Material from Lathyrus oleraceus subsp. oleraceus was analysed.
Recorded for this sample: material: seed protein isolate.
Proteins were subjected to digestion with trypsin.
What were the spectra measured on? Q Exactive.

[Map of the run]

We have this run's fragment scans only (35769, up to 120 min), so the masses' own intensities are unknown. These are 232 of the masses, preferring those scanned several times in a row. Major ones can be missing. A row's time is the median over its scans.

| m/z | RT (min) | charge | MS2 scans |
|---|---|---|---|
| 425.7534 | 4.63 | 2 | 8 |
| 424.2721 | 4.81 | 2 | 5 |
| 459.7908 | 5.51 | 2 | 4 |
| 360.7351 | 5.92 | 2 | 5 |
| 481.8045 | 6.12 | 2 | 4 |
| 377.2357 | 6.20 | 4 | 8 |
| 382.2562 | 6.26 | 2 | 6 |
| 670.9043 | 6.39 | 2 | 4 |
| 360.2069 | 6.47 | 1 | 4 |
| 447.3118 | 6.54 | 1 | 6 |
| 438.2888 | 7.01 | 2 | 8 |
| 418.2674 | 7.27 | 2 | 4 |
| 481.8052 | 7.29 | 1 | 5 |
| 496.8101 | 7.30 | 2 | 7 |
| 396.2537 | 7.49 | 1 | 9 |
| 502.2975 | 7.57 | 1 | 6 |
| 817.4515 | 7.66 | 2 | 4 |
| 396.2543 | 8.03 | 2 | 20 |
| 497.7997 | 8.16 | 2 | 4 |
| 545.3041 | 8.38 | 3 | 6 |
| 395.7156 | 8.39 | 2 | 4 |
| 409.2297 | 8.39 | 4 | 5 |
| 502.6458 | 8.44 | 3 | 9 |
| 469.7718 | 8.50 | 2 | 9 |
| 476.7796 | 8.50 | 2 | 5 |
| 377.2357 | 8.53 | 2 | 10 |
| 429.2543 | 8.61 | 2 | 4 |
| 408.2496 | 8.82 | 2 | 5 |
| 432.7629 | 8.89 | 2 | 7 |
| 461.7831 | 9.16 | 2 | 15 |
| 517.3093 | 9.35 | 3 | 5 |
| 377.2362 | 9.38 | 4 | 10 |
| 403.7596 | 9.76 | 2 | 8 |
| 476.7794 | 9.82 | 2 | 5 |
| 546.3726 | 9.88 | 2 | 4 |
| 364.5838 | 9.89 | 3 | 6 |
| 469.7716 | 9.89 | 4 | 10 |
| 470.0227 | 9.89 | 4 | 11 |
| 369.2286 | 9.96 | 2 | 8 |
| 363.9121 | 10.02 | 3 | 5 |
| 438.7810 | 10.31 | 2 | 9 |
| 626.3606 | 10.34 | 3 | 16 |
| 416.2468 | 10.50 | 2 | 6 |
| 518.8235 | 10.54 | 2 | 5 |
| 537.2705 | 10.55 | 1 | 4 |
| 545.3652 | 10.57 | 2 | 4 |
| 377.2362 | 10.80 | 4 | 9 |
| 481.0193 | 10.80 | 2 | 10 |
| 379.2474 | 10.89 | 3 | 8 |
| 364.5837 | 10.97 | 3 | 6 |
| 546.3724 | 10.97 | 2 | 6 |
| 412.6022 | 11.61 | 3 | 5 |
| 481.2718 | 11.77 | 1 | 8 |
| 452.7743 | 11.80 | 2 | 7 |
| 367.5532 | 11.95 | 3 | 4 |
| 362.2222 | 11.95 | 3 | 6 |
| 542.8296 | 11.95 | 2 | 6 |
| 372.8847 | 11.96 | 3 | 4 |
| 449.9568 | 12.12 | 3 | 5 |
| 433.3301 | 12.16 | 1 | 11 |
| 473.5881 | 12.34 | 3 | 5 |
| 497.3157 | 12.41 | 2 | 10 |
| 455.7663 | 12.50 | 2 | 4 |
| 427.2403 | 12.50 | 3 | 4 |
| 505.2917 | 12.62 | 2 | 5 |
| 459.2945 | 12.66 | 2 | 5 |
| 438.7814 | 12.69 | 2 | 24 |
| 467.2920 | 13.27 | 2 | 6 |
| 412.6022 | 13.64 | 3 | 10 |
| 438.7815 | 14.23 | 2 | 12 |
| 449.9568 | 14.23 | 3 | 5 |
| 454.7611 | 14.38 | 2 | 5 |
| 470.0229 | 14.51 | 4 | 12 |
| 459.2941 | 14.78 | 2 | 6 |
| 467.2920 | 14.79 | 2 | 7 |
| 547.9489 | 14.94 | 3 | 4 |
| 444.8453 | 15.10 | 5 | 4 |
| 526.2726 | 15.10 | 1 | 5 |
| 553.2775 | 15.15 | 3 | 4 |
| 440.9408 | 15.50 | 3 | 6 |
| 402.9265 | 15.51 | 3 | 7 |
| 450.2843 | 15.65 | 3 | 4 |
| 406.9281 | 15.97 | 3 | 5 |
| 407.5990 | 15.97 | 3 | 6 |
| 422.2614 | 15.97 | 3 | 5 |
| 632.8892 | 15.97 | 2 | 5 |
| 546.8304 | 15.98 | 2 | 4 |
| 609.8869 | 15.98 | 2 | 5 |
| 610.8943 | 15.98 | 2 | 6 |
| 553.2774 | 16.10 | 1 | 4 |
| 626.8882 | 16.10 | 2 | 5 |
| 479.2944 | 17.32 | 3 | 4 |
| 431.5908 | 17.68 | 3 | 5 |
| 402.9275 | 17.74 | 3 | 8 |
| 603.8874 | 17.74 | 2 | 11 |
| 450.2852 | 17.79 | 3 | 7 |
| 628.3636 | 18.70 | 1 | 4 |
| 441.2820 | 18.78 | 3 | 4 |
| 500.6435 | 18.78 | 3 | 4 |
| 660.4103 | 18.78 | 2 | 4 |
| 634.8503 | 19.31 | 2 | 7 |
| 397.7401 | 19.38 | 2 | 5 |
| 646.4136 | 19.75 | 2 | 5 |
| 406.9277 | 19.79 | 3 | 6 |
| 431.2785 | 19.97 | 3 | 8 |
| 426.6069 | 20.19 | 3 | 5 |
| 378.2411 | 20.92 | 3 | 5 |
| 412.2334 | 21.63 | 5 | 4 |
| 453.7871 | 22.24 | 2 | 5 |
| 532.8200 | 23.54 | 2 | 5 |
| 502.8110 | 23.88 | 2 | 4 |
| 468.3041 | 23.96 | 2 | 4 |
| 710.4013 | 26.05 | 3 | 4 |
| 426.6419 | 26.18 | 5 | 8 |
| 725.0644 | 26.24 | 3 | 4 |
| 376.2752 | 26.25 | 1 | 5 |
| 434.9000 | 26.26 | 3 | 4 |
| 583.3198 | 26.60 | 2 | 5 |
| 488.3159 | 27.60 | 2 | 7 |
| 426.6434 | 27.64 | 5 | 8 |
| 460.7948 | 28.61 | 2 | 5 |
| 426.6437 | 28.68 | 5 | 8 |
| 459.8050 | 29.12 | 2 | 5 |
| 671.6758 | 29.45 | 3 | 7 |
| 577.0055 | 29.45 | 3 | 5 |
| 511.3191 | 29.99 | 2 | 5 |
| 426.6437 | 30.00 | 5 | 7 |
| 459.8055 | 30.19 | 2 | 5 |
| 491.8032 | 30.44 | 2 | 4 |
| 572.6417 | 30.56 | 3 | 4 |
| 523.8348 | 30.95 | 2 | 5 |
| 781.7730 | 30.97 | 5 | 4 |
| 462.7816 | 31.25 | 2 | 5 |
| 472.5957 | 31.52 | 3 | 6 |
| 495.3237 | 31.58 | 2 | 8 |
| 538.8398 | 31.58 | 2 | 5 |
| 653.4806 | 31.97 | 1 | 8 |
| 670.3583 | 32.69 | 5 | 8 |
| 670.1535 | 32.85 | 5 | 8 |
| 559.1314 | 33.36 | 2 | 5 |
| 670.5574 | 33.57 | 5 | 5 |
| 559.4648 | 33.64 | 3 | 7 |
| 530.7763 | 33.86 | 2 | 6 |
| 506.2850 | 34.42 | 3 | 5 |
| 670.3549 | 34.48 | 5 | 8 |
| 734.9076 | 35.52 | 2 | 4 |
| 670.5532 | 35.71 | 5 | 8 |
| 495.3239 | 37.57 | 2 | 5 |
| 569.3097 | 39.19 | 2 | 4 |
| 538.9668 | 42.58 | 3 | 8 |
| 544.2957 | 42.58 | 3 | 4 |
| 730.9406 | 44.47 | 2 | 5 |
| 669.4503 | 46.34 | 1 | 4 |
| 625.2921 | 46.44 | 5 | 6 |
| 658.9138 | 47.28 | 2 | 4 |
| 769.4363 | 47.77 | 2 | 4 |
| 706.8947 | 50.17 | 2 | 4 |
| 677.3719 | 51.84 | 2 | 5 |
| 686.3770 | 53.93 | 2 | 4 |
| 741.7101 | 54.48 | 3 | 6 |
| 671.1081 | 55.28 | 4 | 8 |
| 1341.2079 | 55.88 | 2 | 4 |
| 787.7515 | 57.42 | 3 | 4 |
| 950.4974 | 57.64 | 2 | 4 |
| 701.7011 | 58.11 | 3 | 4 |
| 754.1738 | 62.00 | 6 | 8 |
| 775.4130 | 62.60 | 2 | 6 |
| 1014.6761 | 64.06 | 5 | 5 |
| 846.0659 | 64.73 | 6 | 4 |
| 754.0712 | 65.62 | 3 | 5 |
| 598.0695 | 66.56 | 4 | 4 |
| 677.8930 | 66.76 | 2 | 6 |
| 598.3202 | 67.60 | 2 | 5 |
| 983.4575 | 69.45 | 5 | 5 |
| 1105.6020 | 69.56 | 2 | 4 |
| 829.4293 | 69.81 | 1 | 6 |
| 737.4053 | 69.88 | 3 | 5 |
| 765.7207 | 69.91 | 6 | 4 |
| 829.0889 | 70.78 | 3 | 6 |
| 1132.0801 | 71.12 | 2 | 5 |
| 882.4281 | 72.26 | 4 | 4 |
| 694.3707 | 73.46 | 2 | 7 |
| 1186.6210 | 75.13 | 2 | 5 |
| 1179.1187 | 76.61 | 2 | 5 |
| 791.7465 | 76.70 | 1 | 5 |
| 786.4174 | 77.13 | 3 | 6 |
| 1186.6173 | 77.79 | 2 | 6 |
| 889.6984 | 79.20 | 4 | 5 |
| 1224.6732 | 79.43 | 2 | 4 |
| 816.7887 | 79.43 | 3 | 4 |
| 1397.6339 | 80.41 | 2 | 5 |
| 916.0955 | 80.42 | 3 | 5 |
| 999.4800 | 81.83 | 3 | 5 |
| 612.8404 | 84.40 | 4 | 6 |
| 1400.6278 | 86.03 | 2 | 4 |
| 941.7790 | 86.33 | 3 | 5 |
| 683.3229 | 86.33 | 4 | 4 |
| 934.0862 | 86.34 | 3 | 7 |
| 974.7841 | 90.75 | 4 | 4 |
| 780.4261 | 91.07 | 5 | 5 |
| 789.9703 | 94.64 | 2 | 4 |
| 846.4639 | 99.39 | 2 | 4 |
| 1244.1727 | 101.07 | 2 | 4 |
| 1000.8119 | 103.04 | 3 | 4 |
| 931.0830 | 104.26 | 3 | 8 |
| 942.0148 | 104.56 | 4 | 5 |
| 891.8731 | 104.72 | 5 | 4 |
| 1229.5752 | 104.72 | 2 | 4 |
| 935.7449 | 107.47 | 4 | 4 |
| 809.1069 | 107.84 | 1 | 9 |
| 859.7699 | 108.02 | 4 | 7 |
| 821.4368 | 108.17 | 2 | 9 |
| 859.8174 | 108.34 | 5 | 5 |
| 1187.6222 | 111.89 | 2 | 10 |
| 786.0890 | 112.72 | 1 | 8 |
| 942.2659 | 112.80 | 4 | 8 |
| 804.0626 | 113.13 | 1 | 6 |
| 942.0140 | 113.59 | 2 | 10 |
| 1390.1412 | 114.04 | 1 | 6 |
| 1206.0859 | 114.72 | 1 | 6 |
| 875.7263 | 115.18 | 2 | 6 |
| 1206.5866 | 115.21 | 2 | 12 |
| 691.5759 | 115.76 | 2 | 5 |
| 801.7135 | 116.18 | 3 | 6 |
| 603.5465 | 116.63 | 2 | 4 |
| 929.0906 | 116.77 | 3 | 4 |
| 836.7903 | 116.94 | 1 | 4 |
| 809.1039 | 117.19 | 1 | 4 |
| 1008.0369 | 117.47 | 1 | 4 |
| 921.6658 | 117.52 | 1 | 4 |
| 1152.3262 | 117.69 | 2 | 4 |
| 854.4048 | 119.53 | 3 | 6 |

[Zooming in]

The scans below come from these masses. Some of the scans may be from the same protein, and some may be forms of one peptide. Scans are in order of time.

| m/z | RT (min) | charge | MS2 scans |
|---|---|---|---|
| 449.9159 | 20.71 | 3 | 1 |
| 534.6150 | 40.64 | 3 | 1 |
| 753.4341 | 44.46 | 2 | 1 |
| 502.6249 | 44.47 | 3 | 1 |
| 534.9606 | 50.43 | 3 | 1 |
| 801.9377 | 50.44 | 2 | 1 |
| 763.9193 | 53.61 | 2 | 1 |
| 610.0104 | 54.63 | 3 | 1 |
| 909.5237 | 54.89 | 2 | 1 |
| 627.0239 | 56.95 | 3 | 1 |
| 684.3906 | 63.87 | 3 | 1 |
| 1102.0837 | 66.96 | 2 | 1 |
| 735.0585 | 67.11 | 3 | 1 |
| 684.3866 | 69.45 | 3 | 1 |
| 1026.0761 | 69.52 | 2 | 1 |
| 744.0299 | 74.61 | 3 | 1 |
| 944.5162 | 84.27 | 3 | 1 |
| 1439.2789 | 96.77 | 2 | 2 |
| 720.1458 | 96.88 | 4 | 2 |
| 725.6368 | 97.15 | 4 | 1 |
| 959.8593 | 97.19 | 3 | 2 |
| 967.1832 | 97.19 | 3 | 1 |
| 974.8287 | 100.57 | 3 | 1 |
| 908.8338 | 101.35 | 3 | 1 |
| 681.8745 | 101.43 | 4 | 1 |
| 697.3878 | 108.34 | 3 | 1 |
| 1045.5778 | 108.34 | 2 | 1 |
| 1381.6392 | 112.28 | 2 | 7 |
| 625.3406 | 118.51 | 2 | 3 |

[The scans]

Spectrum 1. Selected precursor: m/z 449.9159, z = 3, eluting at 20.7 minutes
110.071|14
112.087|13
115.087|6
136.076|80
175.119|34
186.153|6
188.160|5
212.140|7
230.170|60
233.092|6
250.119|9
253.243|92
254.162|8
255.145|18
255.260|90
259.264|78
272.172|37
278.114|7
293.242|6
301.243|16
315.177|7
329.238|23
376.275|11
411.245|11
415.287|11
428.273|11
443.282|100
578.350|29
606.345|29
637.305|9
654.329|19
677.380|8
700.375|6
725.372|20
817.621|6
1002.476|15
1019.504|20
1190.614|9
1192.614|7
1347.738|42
Matches:
1) (+229.16)-VNYANERPR, probability 0.99
Interpreted peaks:
m/z 175.119: y1
m/z 272.172: y2
m/z 428.273: y3
m/z 1019.504: y8
m/z 329.238: b1
m/z 443.282: b2
m/z 606.345: b3
m/z 677.380: b4
m/z 254.162: y2-H2O
m/z 255.145: y2-NH3
m/z 411.245: y3-NH3
m/z 654.329: y5-NH3
m/z 725.372: y6-NH3
m/z 1002.476: y8-NH3
m/z 301.243: a1
m/z 415.287: a2
m/z 578.350: a3
m/z 1347.738: prec
m/z 250.119: int. NY-CO
m/z 278.114: int. NY
m/z 112.087: immonium R-NH3
m/z 136.076: immonium Y
m/z 230.170: whole tag

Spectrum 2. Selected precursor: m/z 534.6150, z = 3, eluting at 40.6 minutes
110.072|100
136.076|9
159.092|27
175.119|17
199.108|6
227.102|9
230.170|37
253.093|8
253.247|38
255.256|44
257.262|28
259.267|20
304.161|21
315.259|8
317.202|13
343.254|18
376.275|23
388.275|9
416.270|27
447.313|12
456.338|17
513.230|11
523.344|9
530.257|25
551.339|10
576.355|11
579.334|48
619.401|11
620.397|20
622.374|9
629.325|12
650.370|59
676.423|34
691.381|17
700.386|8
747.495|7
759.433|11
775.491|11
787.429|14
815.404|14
Matches:
1) (+229.16)-SVYAHWVPEER, probability 0.99
Interpreted peaks:
m/z 175.119: y1
m/z 304.161: y2
m/z 530.257: y4
m/z 629.325: y5
m/z 815.404: y6
m/z 317.202: b1
m/z 416.270: b2
m/z 579.334: b3
m/z 650.370: b4
m/z 787.429: b5
m/z 513.230: y4-NH3
m/z 388.275: a2
m/z 551.339: a3
m/z 622.374: a4
m/z 759.433: a5
m/z 199.108: int. PE-CO
m/z 227.102: int. PE
m/z 110.072: immonium H
m/z 136.076: immonium Y
m/z 159.092: immonium W
m/z 230.170: whole tag
Probably mixed in: (+229.16)-IIYGVHDEAK(+229.16) (3+), giving y1 376.275, y2 447.313, b2 456.338, y3 576.355, b3 619.401, b4 676.423, y4 691.381, b5 775.491

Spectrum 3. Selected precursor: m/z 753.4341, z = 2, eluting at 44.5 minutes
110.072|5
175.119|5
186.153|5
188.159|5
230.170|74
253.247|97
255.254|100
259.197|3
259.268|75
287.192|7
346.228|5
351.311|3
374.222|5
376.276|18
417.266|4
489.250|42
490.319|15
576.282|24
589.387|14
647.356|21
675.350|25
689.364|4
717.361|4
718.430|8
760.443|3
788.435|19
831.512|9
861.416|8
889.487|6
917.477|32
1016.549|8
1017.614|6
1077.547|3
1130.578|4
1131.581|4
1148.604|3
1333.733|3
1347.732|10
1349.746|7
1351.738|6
Matches:
1) (+229.16)-GSDSVLEVNK(+229.16), probability 0.99
Interpreted peaks:
m/z 376.276: y1
m/z 490.319: y2
m/z 589.387: y3
m/z 718.430: y4
m/z 831.512: y5
m/z 1017.614: y7
m/z 287.192: b1
m/z 374.222: b2
m/z 489.250: b3
m/z 576.282: b4
m/z 675.350: b5
m/z 788.435: b6
m/z 917.477: b7
m/z 1016.549: b8
m/z 1130.578: b9
m/z 259.197: a1
m/z 346.228: a2
m/z 647.356: a5
m/z 760.443: a6
m/z 889.487: a7
m/z 230.170: whole tag
m/z 1131.581: b9 iso1

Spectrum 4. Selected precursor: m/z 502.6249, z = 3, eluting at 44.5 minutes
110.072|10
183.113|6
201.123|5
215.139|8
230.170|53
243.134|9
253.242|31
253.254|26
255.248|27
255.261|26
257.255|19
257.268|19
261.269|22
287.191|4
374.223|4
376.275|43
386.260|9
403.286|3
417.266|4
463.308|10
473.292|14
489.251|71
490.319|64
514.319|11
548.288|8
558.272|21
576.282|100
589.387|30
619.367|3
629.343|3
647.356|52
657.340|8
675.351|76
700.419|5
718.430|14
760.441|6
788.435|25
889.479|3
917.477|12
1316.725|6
The same neutral mass as scan 3, in a different charge state and at about the same time. The peaks in common include that scan's b4, b5, b6, b7, y1, y2, y3 and y4.
Matches:
1) (+229.16)-GSDSVLEVNK(+229.16), probability 0.99
Interpreted peaks:
m/z 376.275: y1
m/z 490.319: y2
m/z 589.387: y3
m/z 718.430: y4
m/z 287.191: b1
m/z 374.223: b2
m/z 489.251: b3
m/z 576.282: b4
m/z 675.351: b5
m/z 788.435: b6
m/z 917.477: b7
m/z 473.292: y2-NH3
m/z 700.419: y4-H2O
m/z 558.272: b4-H2O
m/z 657.340: b5-H2O
m/z 548.288: a4
m/z 647.356: a5
m/z 760.441: a6
m/z 889.479: a7
m/z 215.139: int. LE-CO
m/z 243.134: int. LE
m/z 230.170: whole tag

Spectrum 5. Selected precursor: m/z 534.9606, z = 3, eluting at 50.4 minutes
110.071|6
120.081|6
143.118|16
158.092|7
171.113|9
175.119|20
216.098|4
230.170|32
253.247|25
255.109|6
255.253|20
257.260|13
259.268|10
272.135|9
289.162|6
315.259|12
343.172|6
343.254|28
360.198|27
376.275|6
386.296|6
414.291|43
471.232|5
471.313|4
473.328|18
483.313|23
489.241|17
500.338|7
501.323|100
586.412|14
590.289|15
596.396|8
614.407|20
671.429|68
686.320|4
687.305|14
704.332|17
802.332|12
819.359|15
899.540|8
Matches:
1) (+229.16)-LASIGLDNTEANR, probability 0.99
Interpreted peaks:
m/z 175.119: y1
m/z 289.162: y2
m/z 360.198: y3
m/z 489.241: y4
m/z 590.289: y5
m/z 704.332: y6
m/z 819.359: y7
m/z 343.254: b1
m/z 414.291: b2
m/z 501.323: b3
m/z 614.407: b4
m/z 671.429: b5
m/z 899.540: b7
m/z 158.092: y1-NH3
m/z 272.135: y2-NH3
m/z 343.172: y3-NH3
m/z 471.232: y4-H2O
m/z 686.320: y6-H2O
m/z 687.305: y6-NH3
m/z 802.332: y7-NH3
m/z 483.313: b3-H2O
m/z 596.396: b4-H2O
m/z 315.259: a1
m/z 386.296: a2
m/z 473.328: a3
m/z 586.412: a4
m/z 143.118: int. IG-CO
m/z 171.113: int. IG
m/z 216.098: int. NT
m/z 230.170: whole tag

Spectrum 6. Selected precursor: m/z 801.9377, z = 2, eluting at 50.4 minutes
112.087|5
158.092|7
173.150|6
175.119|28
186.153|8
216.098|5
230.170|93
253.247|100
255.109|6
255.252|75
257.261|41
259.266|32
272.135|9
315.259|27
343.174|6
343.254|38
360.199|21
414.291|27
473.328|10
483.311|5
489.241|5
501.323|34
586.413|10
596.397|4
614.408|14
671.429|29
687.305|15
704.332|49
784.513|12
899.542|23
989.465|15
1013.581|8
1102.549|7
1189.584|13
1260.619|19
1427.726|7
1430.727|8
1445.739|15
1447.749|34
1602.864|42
The same neutral mass as scan 5, at another charge and at about the same time. The peaks in common include scan 5's b3, b4, b5, b7, y1, y3, y4 and y6.
Matches:
1) (+229.16)-LASIGLDNTEANR, probability 0.99
Interpreted peaks:
m/z 175.119: y1
m/z 360.199: y3
m/z 489.241: y4
m/z 704.332: y6
m/z 989.465: y9
m/z 1102.549: y10
m/z 1189.584: y11
m/z 1260.619: y12
m/z 343.254: b1
m/z 414.291: b2
m/z 501.323: b3
m/z 614.408: b4
m/z 671.429: b5
m/z 784.513: b6
m/z 899.542: b7
m/z 1013.581: b8
m/z 158.092: y1-NH3
m/z 272.135: y2-NH3
m/z 343.174: y3-NH3
m/z 687.305: y6-NH3
m/z 483.311: b3-H2O
m/z 596.397: b4-H2O
m/z 315.259: a1
m/z 473.328: a3
m/z 586.413: a4
m/z 1602.864: prec
m/z 216.098: int. NT
m/z 112.087: immonium R-NH3
m/z 230.170: whole tag

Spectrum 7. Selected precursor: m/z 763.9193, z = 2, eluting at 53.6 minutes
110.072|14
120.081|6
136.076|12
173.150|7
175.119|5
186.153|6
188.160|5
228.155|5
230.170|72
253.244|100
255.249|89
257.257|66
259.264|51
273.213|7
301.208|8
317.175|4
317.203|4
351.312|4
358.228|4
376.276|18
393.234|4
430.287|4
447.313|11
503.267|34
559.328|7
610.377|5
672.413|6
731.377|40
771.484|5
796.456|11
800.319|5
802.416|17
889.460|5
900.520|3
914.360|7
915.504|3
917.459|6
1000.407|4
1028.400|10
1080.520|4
Matches:
1) (+229.16)-ASDIDWYAK(+229.16), probability 0.99
Interpreted peaks:
m/z 376.276: y1
m/z 447.313: y2
m/z 610.377: y3
m/z 796.456: y4
m/z 301.208: b1
m/z 503.267: b3
m/z 731.377: b5
m/z 917.459: b6
m/z 1080.520: b7
m/z 430.287: y2-NH3
m/z 273.213: a1
m/z 889.460: a6
m/z 136.076: immonium Y
m/z 230.170: whole tag

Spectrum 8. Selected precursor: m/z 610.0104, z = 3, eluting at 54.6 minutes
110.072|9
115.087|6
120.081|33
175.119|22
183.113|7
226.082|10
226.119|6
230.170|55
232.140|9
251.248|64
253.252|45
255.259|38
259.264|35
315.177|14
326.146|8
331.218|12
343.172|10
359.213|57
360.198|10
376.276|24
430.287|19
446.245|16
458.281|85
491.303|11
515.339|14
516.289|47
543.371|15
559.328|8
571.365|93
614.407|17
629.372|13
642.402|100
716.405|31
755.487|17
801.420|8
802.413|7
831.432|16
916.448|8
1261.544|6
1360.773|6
Matches:
1) (+229.16)-EVIAINQDSLGVQGR, probability 0.99
Interpreted peaks:
m/z 175.119: y1
m/z 232.140: y2
m/z 360.198: y3
m/z 516.289: y5
m/z 629.372: y6
m/z 716.405: y7
m/z 831.432: y8
m/z 359.213: b1
m/z 458.281: b2
m/z 571.365: b3
m/z 642.402: b4
m/z 755.487: b5
m/z 343.172: y3-NH3
m/z 331.218: a1
m/z 430.287: a2
m/z 543.371: a3
m/z 614.407: a4
m/z 230.170: whole tag

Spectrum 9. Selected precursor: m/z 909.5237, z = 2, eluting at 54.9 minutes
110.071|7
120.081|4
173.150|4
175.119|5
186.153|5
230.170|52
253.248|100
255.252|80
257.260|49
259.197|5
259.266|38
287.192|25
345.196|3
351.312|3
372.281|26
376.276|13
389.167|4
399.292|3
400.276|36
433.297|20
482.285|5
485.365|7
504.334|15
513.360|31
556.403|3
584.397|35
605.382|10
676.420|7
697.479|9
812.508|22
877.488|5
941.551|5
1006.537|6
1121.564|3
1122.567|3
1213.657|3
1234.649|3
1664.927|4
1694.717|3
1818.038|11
Matches:
1) (+229.16)-GILAIDESNATAGK(+229.16), probability 0.99
Interpreted peaks:
m/z 376.276: y1
m/z 433.297: y2
m/z 504.334: y3
m/z 605.382: y4
m/z 676.420: y5
m/z 877.488: y7
m/z 1006.537: y8
m/z 1121.564: y9
m/z 1234.649: y10
m/z 287.192: b1
m/z 400.276: b2
m/z 513.360: b3
m/z 584.397: b4
m/z 697.479: b5
m/z 812.508: b6
m/z 941.551: b7
m/z 1213.657: b10
m/z 259.197: a1
m/z 372.281: a2
m/z 485.365: a3
m/z 556.403: a4
m/z 1818.038: prec
m/z 230.170: whole tag
m/z 1122.567: y9 iso1

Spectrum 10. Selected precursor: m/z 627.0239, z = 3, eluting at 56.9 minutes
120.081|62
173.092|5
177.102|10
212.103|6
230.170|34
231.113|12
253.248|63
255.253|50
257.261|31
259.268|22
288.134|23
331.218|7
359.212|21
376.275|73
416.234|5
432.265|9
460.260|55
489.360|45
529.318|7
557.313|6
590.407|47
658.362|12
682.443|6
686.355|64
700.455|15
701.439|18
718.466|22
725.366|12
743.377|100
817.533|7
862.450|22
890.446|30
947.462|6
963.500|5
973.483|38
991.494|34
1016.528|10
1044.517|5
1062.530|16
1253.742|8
Matches:
1) (+229.16)-ETPEGFTAVQTLK(+229.16), probability 0.99
Interpreted peaks:
m/z 376.275: y1
m/z 489.360: y2
m/z 590.407: y3
m/z 718.466: y4
m/z 817.533: y5
m/z 359.212: b1
m/z 460.260: b2
m/z 557.313: b3
m/z 686.355: b4
m/z 743.377: b5
m/z 890.446: b6
m/z 991.494: b7
m/z 1062.530: b8
m/z 700.455: y4-H2O
m/z 701.439: y4-NH3
m/z 725.366: b5-H2O
m/z 973.483: b7-H2O
m/z 1044.517: b8-H2O
m/z 331.218: a1
m/z 432.265: a2
m/z 529.318: a3
m/z 658.362: a4
m/z 862.450: a6
m/z 963.500: a7
m/z 173.092: int. TA
m/z 120.081: immonium F
m/z 230.170: whole tag

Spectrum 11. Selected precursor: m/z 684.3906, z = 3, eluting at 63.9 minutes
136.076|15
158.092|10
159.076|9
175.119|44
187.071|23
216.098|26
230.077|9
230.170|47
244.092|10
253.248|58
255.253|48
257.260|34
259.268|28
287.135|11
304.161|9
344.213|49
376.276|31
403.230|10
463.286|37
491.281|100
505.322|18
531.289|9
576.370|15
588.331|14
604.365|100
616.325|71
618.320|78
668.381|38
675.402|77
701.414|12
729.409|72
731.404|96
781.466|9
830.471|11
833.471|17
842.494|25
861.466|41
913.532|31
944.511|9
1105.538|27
Matches:
1) (+229.16)-SNGQILAINEIYEK(+229.16) at M+1, probability 0.90
2) (+229.16)-SNGQILAIN(+0.98)EIYEK(+229.16), probability 0.10
Interpreted peaks for the first candidate:
m/z 376.276: y1
m/z 505.322: y2
m/z 668.381: y3
m/z 781.466: y4
m/z 616.325: b4
m/z 729.409: b5
m/z 842.494: b6
m/z 913.532: b7
m/z 588.331: a4
m/z 701.414: a5
m/z 136.076: immonium Y
m/z 230.170: whole tag

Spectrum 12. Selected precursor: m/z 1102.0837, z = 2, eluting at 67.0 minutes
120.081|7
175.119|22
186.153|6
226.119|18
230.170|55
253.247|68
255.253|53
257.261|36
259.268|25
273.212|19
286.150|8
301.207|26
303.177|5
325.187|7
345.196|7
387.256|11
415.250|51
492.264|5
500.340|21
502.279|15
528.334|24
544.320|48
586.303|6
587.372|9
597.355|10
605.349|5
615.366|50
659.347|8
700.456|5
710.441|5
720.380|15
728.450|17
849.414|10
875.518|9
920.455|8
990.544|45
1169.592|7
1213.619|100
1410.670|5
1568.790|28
Matches:
1) (+229.16)-ANLSIFDPQVTEDQIQR, probability 0.99
Interpreted peaks:
m/z 175.119: y1
m/z 303.177: y2
m/z 544.320: y4
m/z 659.347: y5
m/z 1213.619: y10
m/z 301.207: b1
m/z 415.250: b2
m/z 528.334: b3
m/z 615.366: b4
m/z 728.450: b5
m/z 875.518: b6
m/z 990.544: b7
m/z 286.150: y2-NH3
m/z 597.355: b4-H2O
m/z 710.441: b5-H2O
m/z 273.212: a1
m/z 387.256: a2
m/z 500.340: a3
m/z 587.372: a4
m/z 700.456: a5
m/z 226.119: int. PQ
m/z 325.187: int. PQV
m/z 120.081: immonium F
m/z 230.170: whole tag

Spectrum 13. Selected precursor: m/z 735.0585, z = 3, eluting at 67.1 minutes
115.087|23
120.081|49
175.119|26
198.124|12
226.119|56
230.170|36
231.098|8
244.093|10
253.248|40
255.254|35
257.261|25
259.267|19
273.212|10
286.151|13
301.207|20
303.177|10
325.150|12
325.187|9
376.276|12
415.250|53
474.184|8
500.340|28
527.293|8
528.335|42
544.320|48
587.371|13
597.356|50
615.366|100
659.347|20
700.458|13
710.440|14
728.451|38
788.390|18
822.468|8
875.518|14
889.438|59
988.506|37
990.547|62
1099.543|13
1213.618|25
Same neutral mass as scan 12, in a different charge state and at about the same time. Shared peaks include that scan's b5, b6, b7, y1, y2, y4, y5 and y10.
Matches:
1) (+229.16)-ANLSIFDPQVTEDQIQR, probability 0.99
Interpreted peaks:
m/z 175.119: y1
m/z 303.177: y2
m/z 544.320: y4
m/z 659.347: y5
m/z 788.390: y6
m/z 889.438: y7
m/z 988.506: y8
m/z 1213.618: y10
m/z 301.207: b1
m/z 415.250: b2
m/z 528.335: b3
m/z 615.366: b4
m/z 728.451: b5
m/z 875.518: b6
m/z 990.547: b7
m/z 286.151: y2-NH3
m/z 527.293: y4-NH3
m/z 1099.543: y9-NH3
m/z 597.356: b4-H2O
m/z 710.440: b5-H2O
m/z 273.212: a1
m/z 500.340: a3
m/z 587.371: a4
m/z 700.458: a5
m/z 198.124: int. PQ-CO
m/z 226.119: int. PQ
m/z 231.098: int. TE
m/z 244.093: int. DQ
m/z 325.187: int. PQV
m/z 474.184: int. TEDQ
m/z 120.081: immonium F
m/z 230.170: whole tag

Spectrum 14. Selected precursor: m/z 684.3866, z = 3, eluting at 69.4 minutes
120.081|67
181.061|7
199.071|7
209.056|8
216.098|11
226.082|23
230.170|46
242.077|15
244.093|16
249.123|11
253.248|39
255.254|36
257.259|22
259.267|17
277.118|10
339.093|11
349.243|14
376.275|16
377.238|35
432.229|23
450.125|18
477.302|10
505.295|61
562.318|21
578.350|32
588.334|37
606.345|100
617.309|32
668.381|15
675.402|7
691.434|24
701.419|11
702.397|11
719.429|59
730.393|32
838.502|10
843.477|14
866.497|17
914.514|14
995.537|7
Matches:
1) (+229.16)-SN(+0.98)GQILAINEIYEK(+229.16), probability 0.98
Interpreted peaks:
m/z 376.275: y1
m/z 668.381: y3
m/z 432.229: b2
m/z 617.309: b4
m/z 730.393: b5
m/z 843.477: b6
m/z 914.514: b7
m/z 702.397: a5
m/z 230.170: whole tag

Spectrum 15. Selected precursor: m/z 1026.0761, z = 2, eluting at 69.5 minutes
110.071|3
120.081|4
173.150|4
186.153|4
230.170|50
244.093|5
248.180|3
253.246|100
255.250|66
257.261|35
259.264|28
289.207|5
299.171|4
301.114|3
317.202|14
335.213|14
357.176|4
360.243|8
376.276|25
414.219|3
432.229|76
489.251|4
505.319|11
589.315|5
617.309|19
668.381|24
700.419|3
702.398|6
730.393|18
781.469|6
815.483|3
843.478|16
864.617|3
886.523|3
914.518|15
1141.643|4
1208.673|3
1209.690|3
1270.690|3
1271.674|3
The same neutral mass as scan 14, in a different charge state and at about the same time. The peaks in common include scan 14's b2, b4, b5, b6, b7, y1 and y3.
Matches:
1) (+229.16)-SN(+0.98)GQILAINEIYEK(+229.16), probability 0.99
Interpreted peaks:
m/z 376.276: y1
m/z 505.319: y2
m/z 668.381: y3
m/z 781.469: y4
m/z 1208.673: y8
m/z 317.202: b1
m/z 432.229: b2
m/z 489.251: b3
m/z 617.309: b4
m/z 730.393: b5
m/z 843.478: b6
m/z 914.518: b7
m/z 1141.643: b9
m/z 1270.690: b10
m/z 414.219: b2-H2O
m/z 289.207: a1
m/z 589.315: a4
m/z 702.398: a5
m/z 815.483: a6
m/z 886.523: a7
m/z 244.093: int. NE
m/z 299.171: int. GQI
m/z 301.114: int. N(+0.98)GQ
m/z 357.176: int. INE
m/z 230.170: whole tag

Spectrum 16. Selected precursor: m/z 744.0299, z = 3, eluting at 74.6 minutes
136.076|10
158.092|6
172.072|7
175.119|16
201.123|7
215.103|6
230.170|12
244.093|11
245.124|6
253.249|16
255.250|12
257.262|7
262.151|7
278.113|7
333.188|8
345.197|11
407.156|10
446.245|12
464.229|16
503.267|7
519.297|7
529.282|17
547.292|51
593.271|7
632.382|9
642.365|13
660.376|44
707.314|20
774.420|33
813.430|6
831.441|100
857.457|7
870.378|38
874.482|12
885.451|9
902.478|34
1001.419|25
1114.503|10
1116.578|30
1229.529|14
Matches:
1) (+229.16)-DTTLNGAVDLMYNEMASR, probability 0.99
Interpreted peaks:
m/z 175.119: y1
m/z 262.151: y2
m/z 333.188: y3
m/z 464.229: y4
m/z 593.271: y5
m/z 707.314: y6
m/z 870.378: y7
m/z 1001.419: y8
m/z 1114.503: y9
m/z 1229.529: y10
m/z 345.197: b1
m/z 446.245: b2
m/z 547.292: b3
m/z 660.376: b4
m/z 774.420: b5
m/z 831.441: b6
m/z 902.478: b7
m/z 1116.578: b9
m/z 158.092: y1-NH3
m/z 245.124: y2-NH3
m/z 529.282: b3-H2O
m/z 642.365: b4-H2O
m/z 813.430: b6-H2O
m/z 885.451: b7-NH3
m/z 519.297: a3
m/z 632.382: a4
m/z 874.482: a7
m/z 172.072: int. NG
m/z 215.103: int. VD
m/z 244.093: int. NE
m/z 278.113: int. YN
m/z 407.156: int. YNE
m/z 136.076: immonium Y
m/z 230.170: whole tag

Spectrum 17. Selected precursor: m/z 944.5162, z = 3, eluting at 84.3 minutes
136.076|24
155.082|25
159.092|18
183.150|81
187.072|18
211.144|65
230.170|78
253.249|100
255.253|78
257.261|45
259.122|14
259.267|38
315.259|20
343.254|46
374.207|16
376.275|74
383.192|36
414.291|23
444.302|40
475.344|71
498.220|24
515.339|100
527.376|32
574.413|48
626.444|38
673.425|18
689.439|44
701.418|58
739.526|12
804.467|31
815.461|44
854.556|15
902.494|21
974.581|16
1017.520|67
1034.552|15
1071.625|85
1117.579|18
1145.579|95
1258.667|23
Matches:
1) (+229.16)-ITAWNSDQLPIYEPGLDDVVK(+229.16), probability 0.99
Interpreted peaks:
m/z 376.275: y1
m/z 475.344: y2
m/z 574.413: y3
m/z 689.439: y4
m/z 804.467: y5
m/z 974.581: y7
m/z 1071.625: y8
m/z 343.254: b1
m/z 444.302: b2
m/z 515.339: b3
m/z 701.418: b4
m/z 815.461: b5
m/z 902.494: b6
m/z 1017.520: b7
m/z 1145.579: b8
m/z 1258.667: b9
m/z 315.259: a1
m/z 673.425: a4
m/z 1117.579: a8
m/z 155.082: int. PG
m/z 183.150: int. LP-CO
m/z 211.144: int. LP
m/z 374.207: int. PIY
m/z 383.192: int. PGLD
m/z 498.220: int. PGLDD
m/z 136.076: immonium Y
m/z 159.092: immonium W
m/z 230.170: whole tag

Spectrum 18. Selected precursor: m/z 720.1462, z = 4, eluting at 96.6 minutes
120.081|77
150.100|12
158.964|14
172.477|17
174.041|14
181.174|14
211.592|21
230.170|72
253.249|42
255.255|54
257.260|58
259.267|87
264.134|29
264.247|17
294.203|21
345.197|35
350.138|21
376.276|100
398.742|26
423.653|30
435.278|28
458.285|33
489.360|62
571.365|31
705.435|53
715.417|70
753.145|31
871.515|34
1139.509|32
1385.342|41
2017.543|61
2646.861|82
Matches:
1) (+229.16)-DILGSVGAEAEDGNIELFLSEIK(+229.16), probability 0.90
Interpreted peaks:
m/z 376.276: y1
m/z 489.360: y2
m/z 705.435: y4
m/z 345.197: b1
m/z 458.285: b2
m/z 571.365: b3
m/z 715.417: b5
m/z 871.515: b7
m/z 120.081: immonium F
m/z 230.170: whole tag

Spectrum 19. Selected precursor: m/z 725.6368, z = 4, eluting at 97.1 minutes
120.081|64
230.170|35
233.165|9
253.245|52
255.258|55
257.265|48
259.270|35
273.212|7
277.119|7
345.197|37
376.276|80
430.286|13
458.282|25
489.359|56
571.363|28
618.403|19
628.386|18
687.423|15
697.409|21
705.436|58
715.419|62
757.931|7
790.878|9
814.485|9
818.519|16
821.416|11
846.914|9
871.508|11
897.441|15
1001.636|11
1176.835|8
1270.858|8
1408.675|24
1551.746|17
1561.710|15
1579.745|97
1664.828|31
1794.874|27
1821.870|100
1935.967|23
Against scan 18, this peptide measures about 21.96 Da heavier. The peaks in common include that scan's b1, b2, b3, b5, b7, y1, y2 and y4.
Matches:
1) (+229.16)-DILGSVGAEAEDGNIELFLSEIK(+229.16) with a sodium ion in place of a proton (+21.982 Da); the site is not settled, probability 0.90
Interpreted peaks:
m/z 376.276: y1
m/z 489.359: y2
m/z 618.403: y3
m/z 705.436: y4
m/z 818.519: y5
m/z 345.197: b1
m/z 458.282: b2
m/z 571.363: b3
m/z 628.386: b4
m/z 715.419: b5
m/z 814.485: b6
m/z 871.508: b7
m/z 1408.675: b12
m/z 1579.745: b14
m/z 1821.870: b16
m/z 687.423: y4-H2O
m/z 697.409: b5-H2O
m/z 430.286: a2
m/z 1551.746: a14
m/z 120.081: immonium F
m/z 230.170: whole tag

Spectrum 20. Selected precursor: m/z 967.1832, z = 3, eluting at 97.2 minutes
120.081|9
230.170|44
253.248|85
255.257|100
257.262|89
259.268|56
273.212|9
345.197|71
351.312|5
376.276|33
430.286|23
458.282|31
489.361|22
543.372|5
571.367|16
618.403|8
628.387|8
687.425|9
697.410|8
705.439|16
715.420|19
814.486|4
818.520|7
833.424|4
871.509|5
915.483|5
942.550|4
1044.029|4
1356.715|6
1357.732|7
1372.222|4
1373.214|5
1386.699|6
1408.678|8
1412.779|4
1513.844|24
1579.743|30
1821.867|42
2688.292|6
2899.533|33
The same neutral mass as scan 19, at another charge and at about the same time. A modification may sit on another residue here, which would move the fragments between the two sites. The peaks in common include that scan's b12, b14, b16, y1, y2, y3, y4 and y5.
Matches:
1) (+229.16)-DILGSVGAEAEDGNIELFLSEIK(+229.16) + a sodium ion in place of a proton (+21.982 Da) (site open), probability 0.90
Interpreted peaks:
m/z 376.276: y1
m/z 489.361: y2
m/z 618.403: y3
m/z 705.439: y4
m/z 818.520: y5
m/z 345.197: b1
m/z 458.282: b2
m/z 571.367: b3
m/z 628.387: b4
m/z 715.420: b5
m/z 814.486: b6
m/z 871.509: b7
m/z 942.550: b8
m/z 1408.678: b12
m/z 1579.743: b14
m/z 1821.867: b16
m/z 687.425: y4-H2O
m/z 697.410: b5-H2O
m/z 430.286: a2
m/z 543.372: a3
m/z 2899.533: prec
m/z 120.081: immonium F
m/z 230.170: whole tag

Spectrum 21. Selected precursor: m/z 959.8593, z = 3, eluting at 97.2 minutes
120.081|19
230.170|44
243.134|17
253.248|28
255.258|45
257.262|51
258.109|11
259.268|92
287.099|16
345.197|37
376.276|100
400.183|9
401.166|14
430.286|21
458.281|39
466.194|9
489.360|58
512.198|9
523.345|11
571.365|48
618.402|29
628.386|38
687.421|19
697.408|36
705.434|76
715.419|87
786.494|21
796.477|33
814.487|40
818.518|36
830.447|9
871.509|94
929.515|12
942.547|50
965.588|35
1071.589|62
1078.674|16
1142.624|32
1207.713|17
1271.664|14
The same neutral mass as scan 18, in a different charge state. Recurring here: scan 18's b1, b2, b3, b5, b7, y1, y2 and y4.
Matches:
1) (+229.16)-DILGSVGAEAEDGNIELFLSEIK(+229.16), probability 0.99
Interpreted peaks:
m/z 376.276: y1
m/z 489.360: y2
m/z 618.402: y3
m/z 705.434: y4
m/z 818.518: y5
m/z 965.588: y6
m/z 1078.674: y7
m/z 1207.713: y8
m/z 345.197: b1
m/z 458.281: b2
m/z 571.365: b3
m/z 628.386: b4
m/z 715.419: b5
m/z 814.487: b6
m/z 871.509: b7
m/z 942.547: b8
m/z 1071.589: b9
m/z 1142.624: b10
m/z 1271.664: b11
m/z 687.421: y4-H2O
m/z 697.408: b5-H2O
m/z 796.477: b6-H2O
m/z 430.286: a2
m/z 786.494: a6
m/z 243.134: int. IE
m/z 258.109: int. GAE
m/z 287.099: int. DGN
m/z 400.183: int. DGNI
m/z 401.166: int. AEAE
m/z 120.081: immonium F
m/z 230.170: whole tag

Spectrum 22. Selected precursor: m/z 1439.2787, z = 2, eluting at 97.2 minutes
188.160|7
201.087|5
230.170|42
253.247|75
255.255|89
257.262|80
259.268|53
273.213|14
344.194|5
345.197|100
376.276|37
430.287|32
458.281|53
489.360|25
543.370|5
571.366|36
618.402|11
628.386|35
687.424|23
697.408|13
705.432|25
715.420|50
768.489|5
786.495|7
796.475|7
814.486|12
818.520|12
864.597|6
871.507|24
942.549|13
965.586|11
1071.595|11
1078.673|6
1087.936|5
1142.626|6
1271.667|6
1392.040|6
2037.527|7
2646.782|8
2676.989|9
The same neutral mass as scan 18, at another charge. Recurring here: scan 18's b1, b2, b3, b5, b7, y1, y2 and y4.
Matches:
1) (+229.16)-DILGSVGAEAEDGNIELFLSEIK(+229.16), probability 0.99
Interpreted peaks:
m/z 376.276: y1
m/z 489.360: y2
m/z 618.402: y3
m/z 705.432: y4
m/z 818.520: y5
m/z 965.586: y6
m/z 1078.673: y7
m/z 345.197: b1
m/z 458.281: b2
m/z 571.366: b3
m/z 628.386: b4
m/z 715.420: b5
m/z 814.486: b6
m/z 871.507: b7
m/z 942.549: b8
m/z 1071.595: b9
m/z 1142.626: b10
m/z 1271.667: b11
m/z 687.424: y4-H2O
m/z 697.408: b5-H2O
m/z 796.475: b6-H2O
m/z 430.287: a2
m/z 543.370: a3
m/z 786.495: a6
m/z 201.087: int. AE
m/z 230.170: whole tag

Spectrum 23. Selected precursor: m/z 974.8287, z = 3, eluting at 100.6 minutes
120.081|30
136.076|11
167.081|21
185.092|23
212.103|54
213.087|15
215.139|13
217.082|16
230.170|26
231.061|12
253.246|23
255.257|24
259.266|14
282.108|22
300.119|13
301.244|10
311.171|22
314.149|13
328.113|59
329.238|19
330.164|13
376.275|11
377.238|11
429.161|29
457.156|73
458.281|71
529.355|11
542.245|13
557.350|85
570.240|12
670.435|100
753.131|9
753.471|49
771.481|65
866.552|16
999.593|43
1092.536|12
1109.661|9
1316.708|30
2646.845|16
Matches:
1) (+229.16)-VEVITLDTTDPSFLTPNVPDDEIY, probability 0.90
Interpreted peaks:
m/z 329.238: b1
m/z 458.281: b2
m/z 557.350: b3
m/z 670.435: b4
m/z 771.481: b5
m/z 999.593: b7
m/z 1316.708: b10
m/z 753.471: b5-H2O
m/z 866.552: b6-H2O
m/z 301.244: a1
m/z 529.355: a3
m/z 167.081: int. PS-H2O
m/z 185.092: int. PS
m/z 212.103: int. PN
m/z 213.087: int. DP
m/z 215.139: int. IT
m/z 217.082: int. DT
m/z 231.061: int. DD
m/z 282.108: int. DPS-H2O
m/z 300.119: int. DPS
m/z 311.171: int. PNV
m/z 328.113: int. PDD
m/z 330.164: int. TLD
m/z 457.156: int. PDDE
m/z 570.240: int. PDDEI
m/z 120.081: immonium F
m/z 136.076: immonium Y
m/z 230.170: whole tag

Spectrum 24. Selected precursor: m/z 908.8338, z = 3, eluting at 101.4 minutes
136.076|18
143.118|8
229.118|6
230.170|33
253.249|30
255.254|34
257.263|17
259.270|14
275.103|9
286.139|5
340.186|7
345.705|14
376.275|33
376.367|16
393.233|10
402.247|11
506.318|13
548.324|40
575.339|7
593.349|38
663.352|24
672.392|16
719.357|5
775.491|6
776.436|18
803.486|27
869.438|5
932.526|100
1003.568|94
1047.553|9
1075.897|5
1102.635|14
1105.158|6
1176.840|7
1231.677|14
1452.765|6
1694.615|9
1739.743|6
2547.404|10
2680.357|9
Matches:
1) (+229.16)-YLSPIEAVEYGIIDGVIDGDK(+229.16), probability 0.99
Interpreted peaks:
m/z 376.275: y1
m/z 548.324: y3
m/z 663.352: y4
m/z 776.436: y5
m/z 1047.553: y8
m/z 393.233: b1
m/z 506.318: b2
m/z 593.349: b3
m/z 803.486: b5
m/z 932.526: b6
m/z 1003.568: b7
m/z 1102.635: b8
m/z 1231.677: b9
m/z 575.339: b3-H2O
m/z 672.392: b4-H2O
m/z 775.491: a5
m/z 229.118: int. VE
m/z 286.139: int. IDG
m/z 340.186: int. PIE
m/z 136.076: immonium Y
m/z 230.170: whole tag

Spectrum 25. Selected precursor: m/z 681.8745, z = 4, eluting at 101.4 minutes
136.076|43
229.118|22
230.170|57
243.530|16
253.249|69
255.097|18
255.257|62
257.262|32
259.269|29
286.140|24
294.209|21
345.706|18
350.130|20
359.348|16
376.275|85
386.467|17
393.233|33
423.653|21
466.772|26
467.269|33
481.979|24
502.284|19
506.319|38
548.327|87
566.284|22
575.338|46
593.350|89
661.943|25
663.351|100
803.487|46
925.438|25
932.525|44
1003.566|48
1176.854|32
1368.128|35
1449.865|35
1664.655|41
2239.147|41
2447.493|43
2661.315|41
The same neutral mass as scan 24, at another charge and at about the same time. Shared peaks include scan 24's b2, b3, b5, b6, b7, y1, y3 and y4.
Matches:
1) (+229.16)-YLSPIEAVEYGIIDGVIDGDK(+229.16), probability 0.99
Interpreted peaks:
m/z 376.275: y1
m/z 548.327: y3
m/z 663.351: y4
m/z 466.772: y7++
m/z 393.233: b1
m/z 506.319: b2
m/z 593.350: b3
m/z 803.487: b5
m/z 932.525: b6
m/z 1003.566: b7
m/z 575.338: b3-H2O
m/z 229.118: int. VE
m/z 286.140: int. IDG
m/z 136.076: immonium Y
m/z 230.170: whole tag

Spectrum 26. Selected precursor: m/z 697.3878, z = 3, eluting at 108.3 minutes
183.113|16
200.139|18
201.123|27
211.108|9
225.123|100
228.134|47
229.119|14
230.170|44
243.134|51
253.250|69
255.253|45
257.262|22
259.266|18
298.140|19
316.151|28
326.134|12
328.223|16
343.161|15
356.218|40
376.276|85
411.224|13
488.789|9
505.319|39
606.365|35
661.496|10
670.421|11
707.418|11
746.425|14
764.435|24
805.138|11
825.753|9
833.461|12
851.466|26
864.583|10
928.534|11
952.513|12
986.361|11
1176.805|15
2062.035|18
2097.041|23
Matches:
1) (+42.01)-SLLSDLINLDLSGTTEK(+229.16), probability 0.99
Interpreted peaks:
m/z 376.276: y1
m/z 505.319: y2
m/z 606.365: y3
m/z 707.418: y4
m/z 764.435: y5
m/z 851.466: y6
m/z 243.134: b2
m/z 356.218: b3
m/z 746.425: y5-H2O
m/z 833.461: y6-H2O
m/z 225.123: b2-H2O
m/z 328.223: a3
m/z 183.113: int. LS-H2O
m/z 200.139: int. IN-CO
m/z 201.123: int. LS
m/z 228.134: int. IN
m/z 229.119: int. DL
m/z 298.140: int. LSD-H2O
m/z 316.151: int. LSD
m/z 343.161: int. NLD
m/z 230.170: whole tag

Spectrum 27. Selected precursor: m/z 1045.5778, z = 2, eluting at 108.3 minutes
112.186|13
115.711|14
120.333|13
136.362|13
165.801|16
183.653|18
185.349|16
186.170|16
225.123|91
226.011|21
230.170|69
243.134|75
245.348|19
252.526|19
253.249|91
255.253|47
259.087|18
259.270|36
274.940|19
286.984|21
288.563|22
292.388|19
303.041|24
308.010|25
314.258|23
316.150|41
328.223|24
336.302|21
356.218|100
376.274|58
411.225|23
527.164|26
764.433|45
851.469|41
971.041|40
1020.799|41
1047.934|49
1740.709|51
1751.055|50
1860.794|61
Same neutral mass as scan 26, in a different charge state and at about the same time. The peaks in common include that scan's b2, b3, y1, y5 and y6.
Matches:
1) (+42.01)-SLLSDLINLDLSGTTEK(+229.16), probability 0.90
Interpreted peaks:
m/z 376.274: y1
m/z 764.433: y5
m/z 851.469: y6
m/z 243.134: b2
m/z 356.218: b3
m/z 225.123: b2-H2O
m/z 328.223: a3
m/z 316.150: int. LSD
m/z 230.170: whole tag

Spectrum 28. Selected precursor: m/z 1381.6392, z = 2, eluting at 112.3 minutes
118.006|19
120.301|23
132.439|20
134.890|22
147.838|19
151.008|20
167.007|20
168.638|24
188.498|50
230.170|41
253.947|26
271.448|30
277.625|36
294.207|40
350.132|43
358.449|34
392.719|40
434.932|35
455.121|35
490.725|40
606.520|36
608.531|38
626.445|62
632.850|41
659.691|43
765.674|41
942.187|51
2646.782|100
Matches: none found

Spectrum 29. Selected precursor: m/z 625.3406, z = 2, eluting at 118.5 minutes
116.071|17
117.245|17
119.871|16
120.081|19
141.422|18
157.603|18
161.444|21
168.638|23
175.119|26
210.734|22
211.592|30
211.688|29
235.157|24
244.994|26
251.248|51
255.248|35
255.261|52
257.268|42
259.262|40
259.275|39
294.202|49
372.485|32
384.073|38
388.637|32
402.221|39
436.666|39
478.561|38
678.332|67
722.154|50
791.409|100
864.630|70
Matches: not identified

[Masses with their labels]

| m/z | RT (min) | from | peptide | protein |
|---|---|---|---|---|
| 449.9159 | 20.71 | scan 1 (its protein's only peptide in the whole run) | (+229.16)-VNYANERPR | RRM domain-containing protein (A0A9D4XA74) (rests on one peptide) |
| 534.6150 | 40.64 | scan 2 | (+229.16)-SVYAHWVPEER | UDP-glucose 6-dehydrogenase (A0A9D4Y3M5) |
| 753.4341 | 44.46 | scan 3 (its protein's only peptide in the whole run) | (+229.16)-GSDSVLEVNK(+229.16) | Phytocyanin domain-containing protein (A0A9D4XKN2) (rests on one peptide) |
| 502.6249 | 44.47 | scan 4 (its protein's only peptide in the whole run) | (+229.16)-GSDSVLEVNK(+229.16) | Phytocyanin domain-containing protein (A0A9D4XKN2) (rests on one peptide) |
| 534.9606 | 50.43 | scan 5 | (+229.16)-LASIGLDNTEANR | Fructose-bisphosphate aldolase (A0A9D4WGV9) |
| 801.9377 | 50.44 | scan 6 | (+229.16)-LASIGLDNTEANR | Fructose-bisphosphate aldolase (A0A9D4WGV9) |
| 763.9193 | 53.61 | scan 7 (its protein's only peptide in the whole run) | (+229.16)-ASDIDWYAK(+229.16) | Ubiquinone biosynthesis protein (A0A9D4X631) (rests on one peptide) |
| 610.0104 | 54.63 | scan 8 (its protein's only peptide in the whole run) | (+229.16)-EVIAINQDSLGVQGR | Alpha-galactosidase (A0A9D4WQZ0) (rests on one peptide) |
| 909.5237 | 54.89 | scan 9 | (+229.16)-GILAIDESNATAGK(+229.16) | Fructose-bisphosphate aldolase (A0A9D4WGV9) |
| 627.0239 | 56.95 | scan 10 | (+229.16)-ETPEGFTAVQTLK(+229.16) | UDP-glucose 6-dehydrogenase (A0A9D4Y3M5) |
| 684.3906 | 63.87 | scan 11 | (+229.16)-SNGQILAINEIYEK(+229.16) at M+1 | 60S ribosomal protein L18a-2 (A0A9D5GZV6) |
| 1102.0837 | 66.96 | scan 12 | (+229.16)-ANLSIFDPQVTEDQIQR | UDP-glucose 6-dehydrogenase (A0A9D4Y3M5) |
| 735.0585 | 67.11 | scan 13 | (+229.16)-ANLSIFDPQVTEDQIQR | UDP-glucose 6-dehydrogenase (A0A9D4Y3M5) |
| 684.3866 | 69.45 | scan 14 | (+229.16)-SN(+0.98)GQILAINEIYEK(+229.16) | 60S ribosomal protein L18a-2 (A0A9D5GZV6) |
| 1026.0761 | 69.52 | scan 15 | (+229.16)-SN(+0.98)GQILAINEIYEK(+229.16) | 60S ribosomal protein L18a-2 (A0A9D5GZV6) |
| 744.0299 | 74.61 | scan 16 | (+229.16)-DTTLNGAVDLMYNEMASR | 60S ribosomal protein L18a-2 (A0A9D5GZV6) |
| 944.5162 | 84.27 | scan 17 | (+229.16)-ITAWNSDQLPIYEPGLDDVVK(+229.16) | UDP-glucose 6-dehydrogenase (A0A9D4Y3M5) |
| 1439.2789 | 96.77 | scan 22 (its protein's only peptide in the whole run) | (+229.16)-DILGSVGAEAEDGNIELFLSEIK(+229.16) | a variant or close relative of Uncharacterized protein (A0A9D5A397) (rests on one peptide) |
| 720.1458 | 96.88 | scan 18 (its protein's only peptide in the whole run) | (+229.16)-DILGSVGAEAEDGNIELFLSEIK(+229.16) | a variant or close relative of Uncharacterized protein (A0A9D5A397) (rests on one peptide) |
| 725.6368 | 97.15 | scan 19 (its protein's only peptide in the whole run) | (+229.16)-DILGSVGAEAEDGNIELFLSEIK(+229.16) with a sodium ion in place of a proton (+21.982 Da) (unlocalised) | a variant or close relative of Uncharacterized protein (A0A9D5A397) (rests on one peptide) |
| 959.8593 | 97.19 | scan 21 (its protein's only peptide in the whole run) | (+229.16)-DILGSVGAEAEDGNIELFLSEIK(+229.16) | a variant or close relative of Uncharacterized protein (A0A9D5A397) (rests on one peptide) |
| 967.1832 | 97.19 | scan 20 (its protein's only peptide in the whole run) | (+229.16)-DILGSVGAEAEDGNIELFLSEIK(+229.16) and a sodium ion in place of a proton (+21.982 Da), position not fixed by the fragments | a variant or close relative of Uncharacterized protein (A0A9D5A397) (rests on one peptide) |
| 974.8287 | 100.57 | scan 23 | (+229.16)-VEVITLDTTDPSFLTPNVPDDEIY | ATP-dependent Clp protease proteolytic subunit (A0A9D4YKP0) |
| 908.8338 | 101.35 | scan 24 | (+229.16)-YLSPIEAVEYGIIDGVIDGDK(+229.16) | ATP-dependent Clp protease proteolytic subunit (A0A9D4YKP0) |
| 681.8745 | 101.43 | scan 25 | (+229.16)-YLSPIEAVEYGIIDGVIDGDK(+229.16) | ATP-dependent Clp protease proteolytic subunit (A0A9D4YKP0) |
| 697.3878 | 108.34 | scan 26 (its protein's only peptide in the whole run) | (+42.01)-SLLSDLINLDLSGTTEK(+229.16) | a variant or close relative of Glutamine synthetase (A0A9D4Y966) (rests on one peptide) |
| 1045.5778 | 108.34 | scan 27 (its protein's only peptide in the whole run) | (+42.01)-SLLSDLINLDLSGTTEK(+229.16) | a variant or close relative of Glutamine synthetase (A0A9D4Y966) (rests on one peptide) |
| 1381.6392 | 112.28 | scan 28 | unassigned | - |
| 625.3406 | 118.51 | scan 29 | unassigned | - |

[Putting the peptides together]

- Scans 2, 10, 12, 13 and 17: 4 peptides of UDP-glucose 6-dehydrogenase (KIW84_036069, A0A9D4Y3M5). These scans cover residues 39-59, 180-203 and 358-374 of its 480 residues.
- Scans 5, 6 and 9: 2 peptides of Fructose-bisphosphate aldolase (KIW84_065976, A0A9D4WGV9). These scans cover residues 60-73 and 75-87 of its 390 residues.
- Scans 11, 14, 15 and 16: 2 peptides of 60S ribosomal protein L18a-2 (KIW84_015067, A0A9D5GZV6). These scans cover residues 89-102 and 131-148 of its 211 residues.
- Scans 23, 24 and 25: 2 peptides of ATP-dependent Clp protease proteolytic subunit (KIW84_024125, A0A9D4YKP0). These scans cover residues 243-263 and 274-297 of its 297 residues.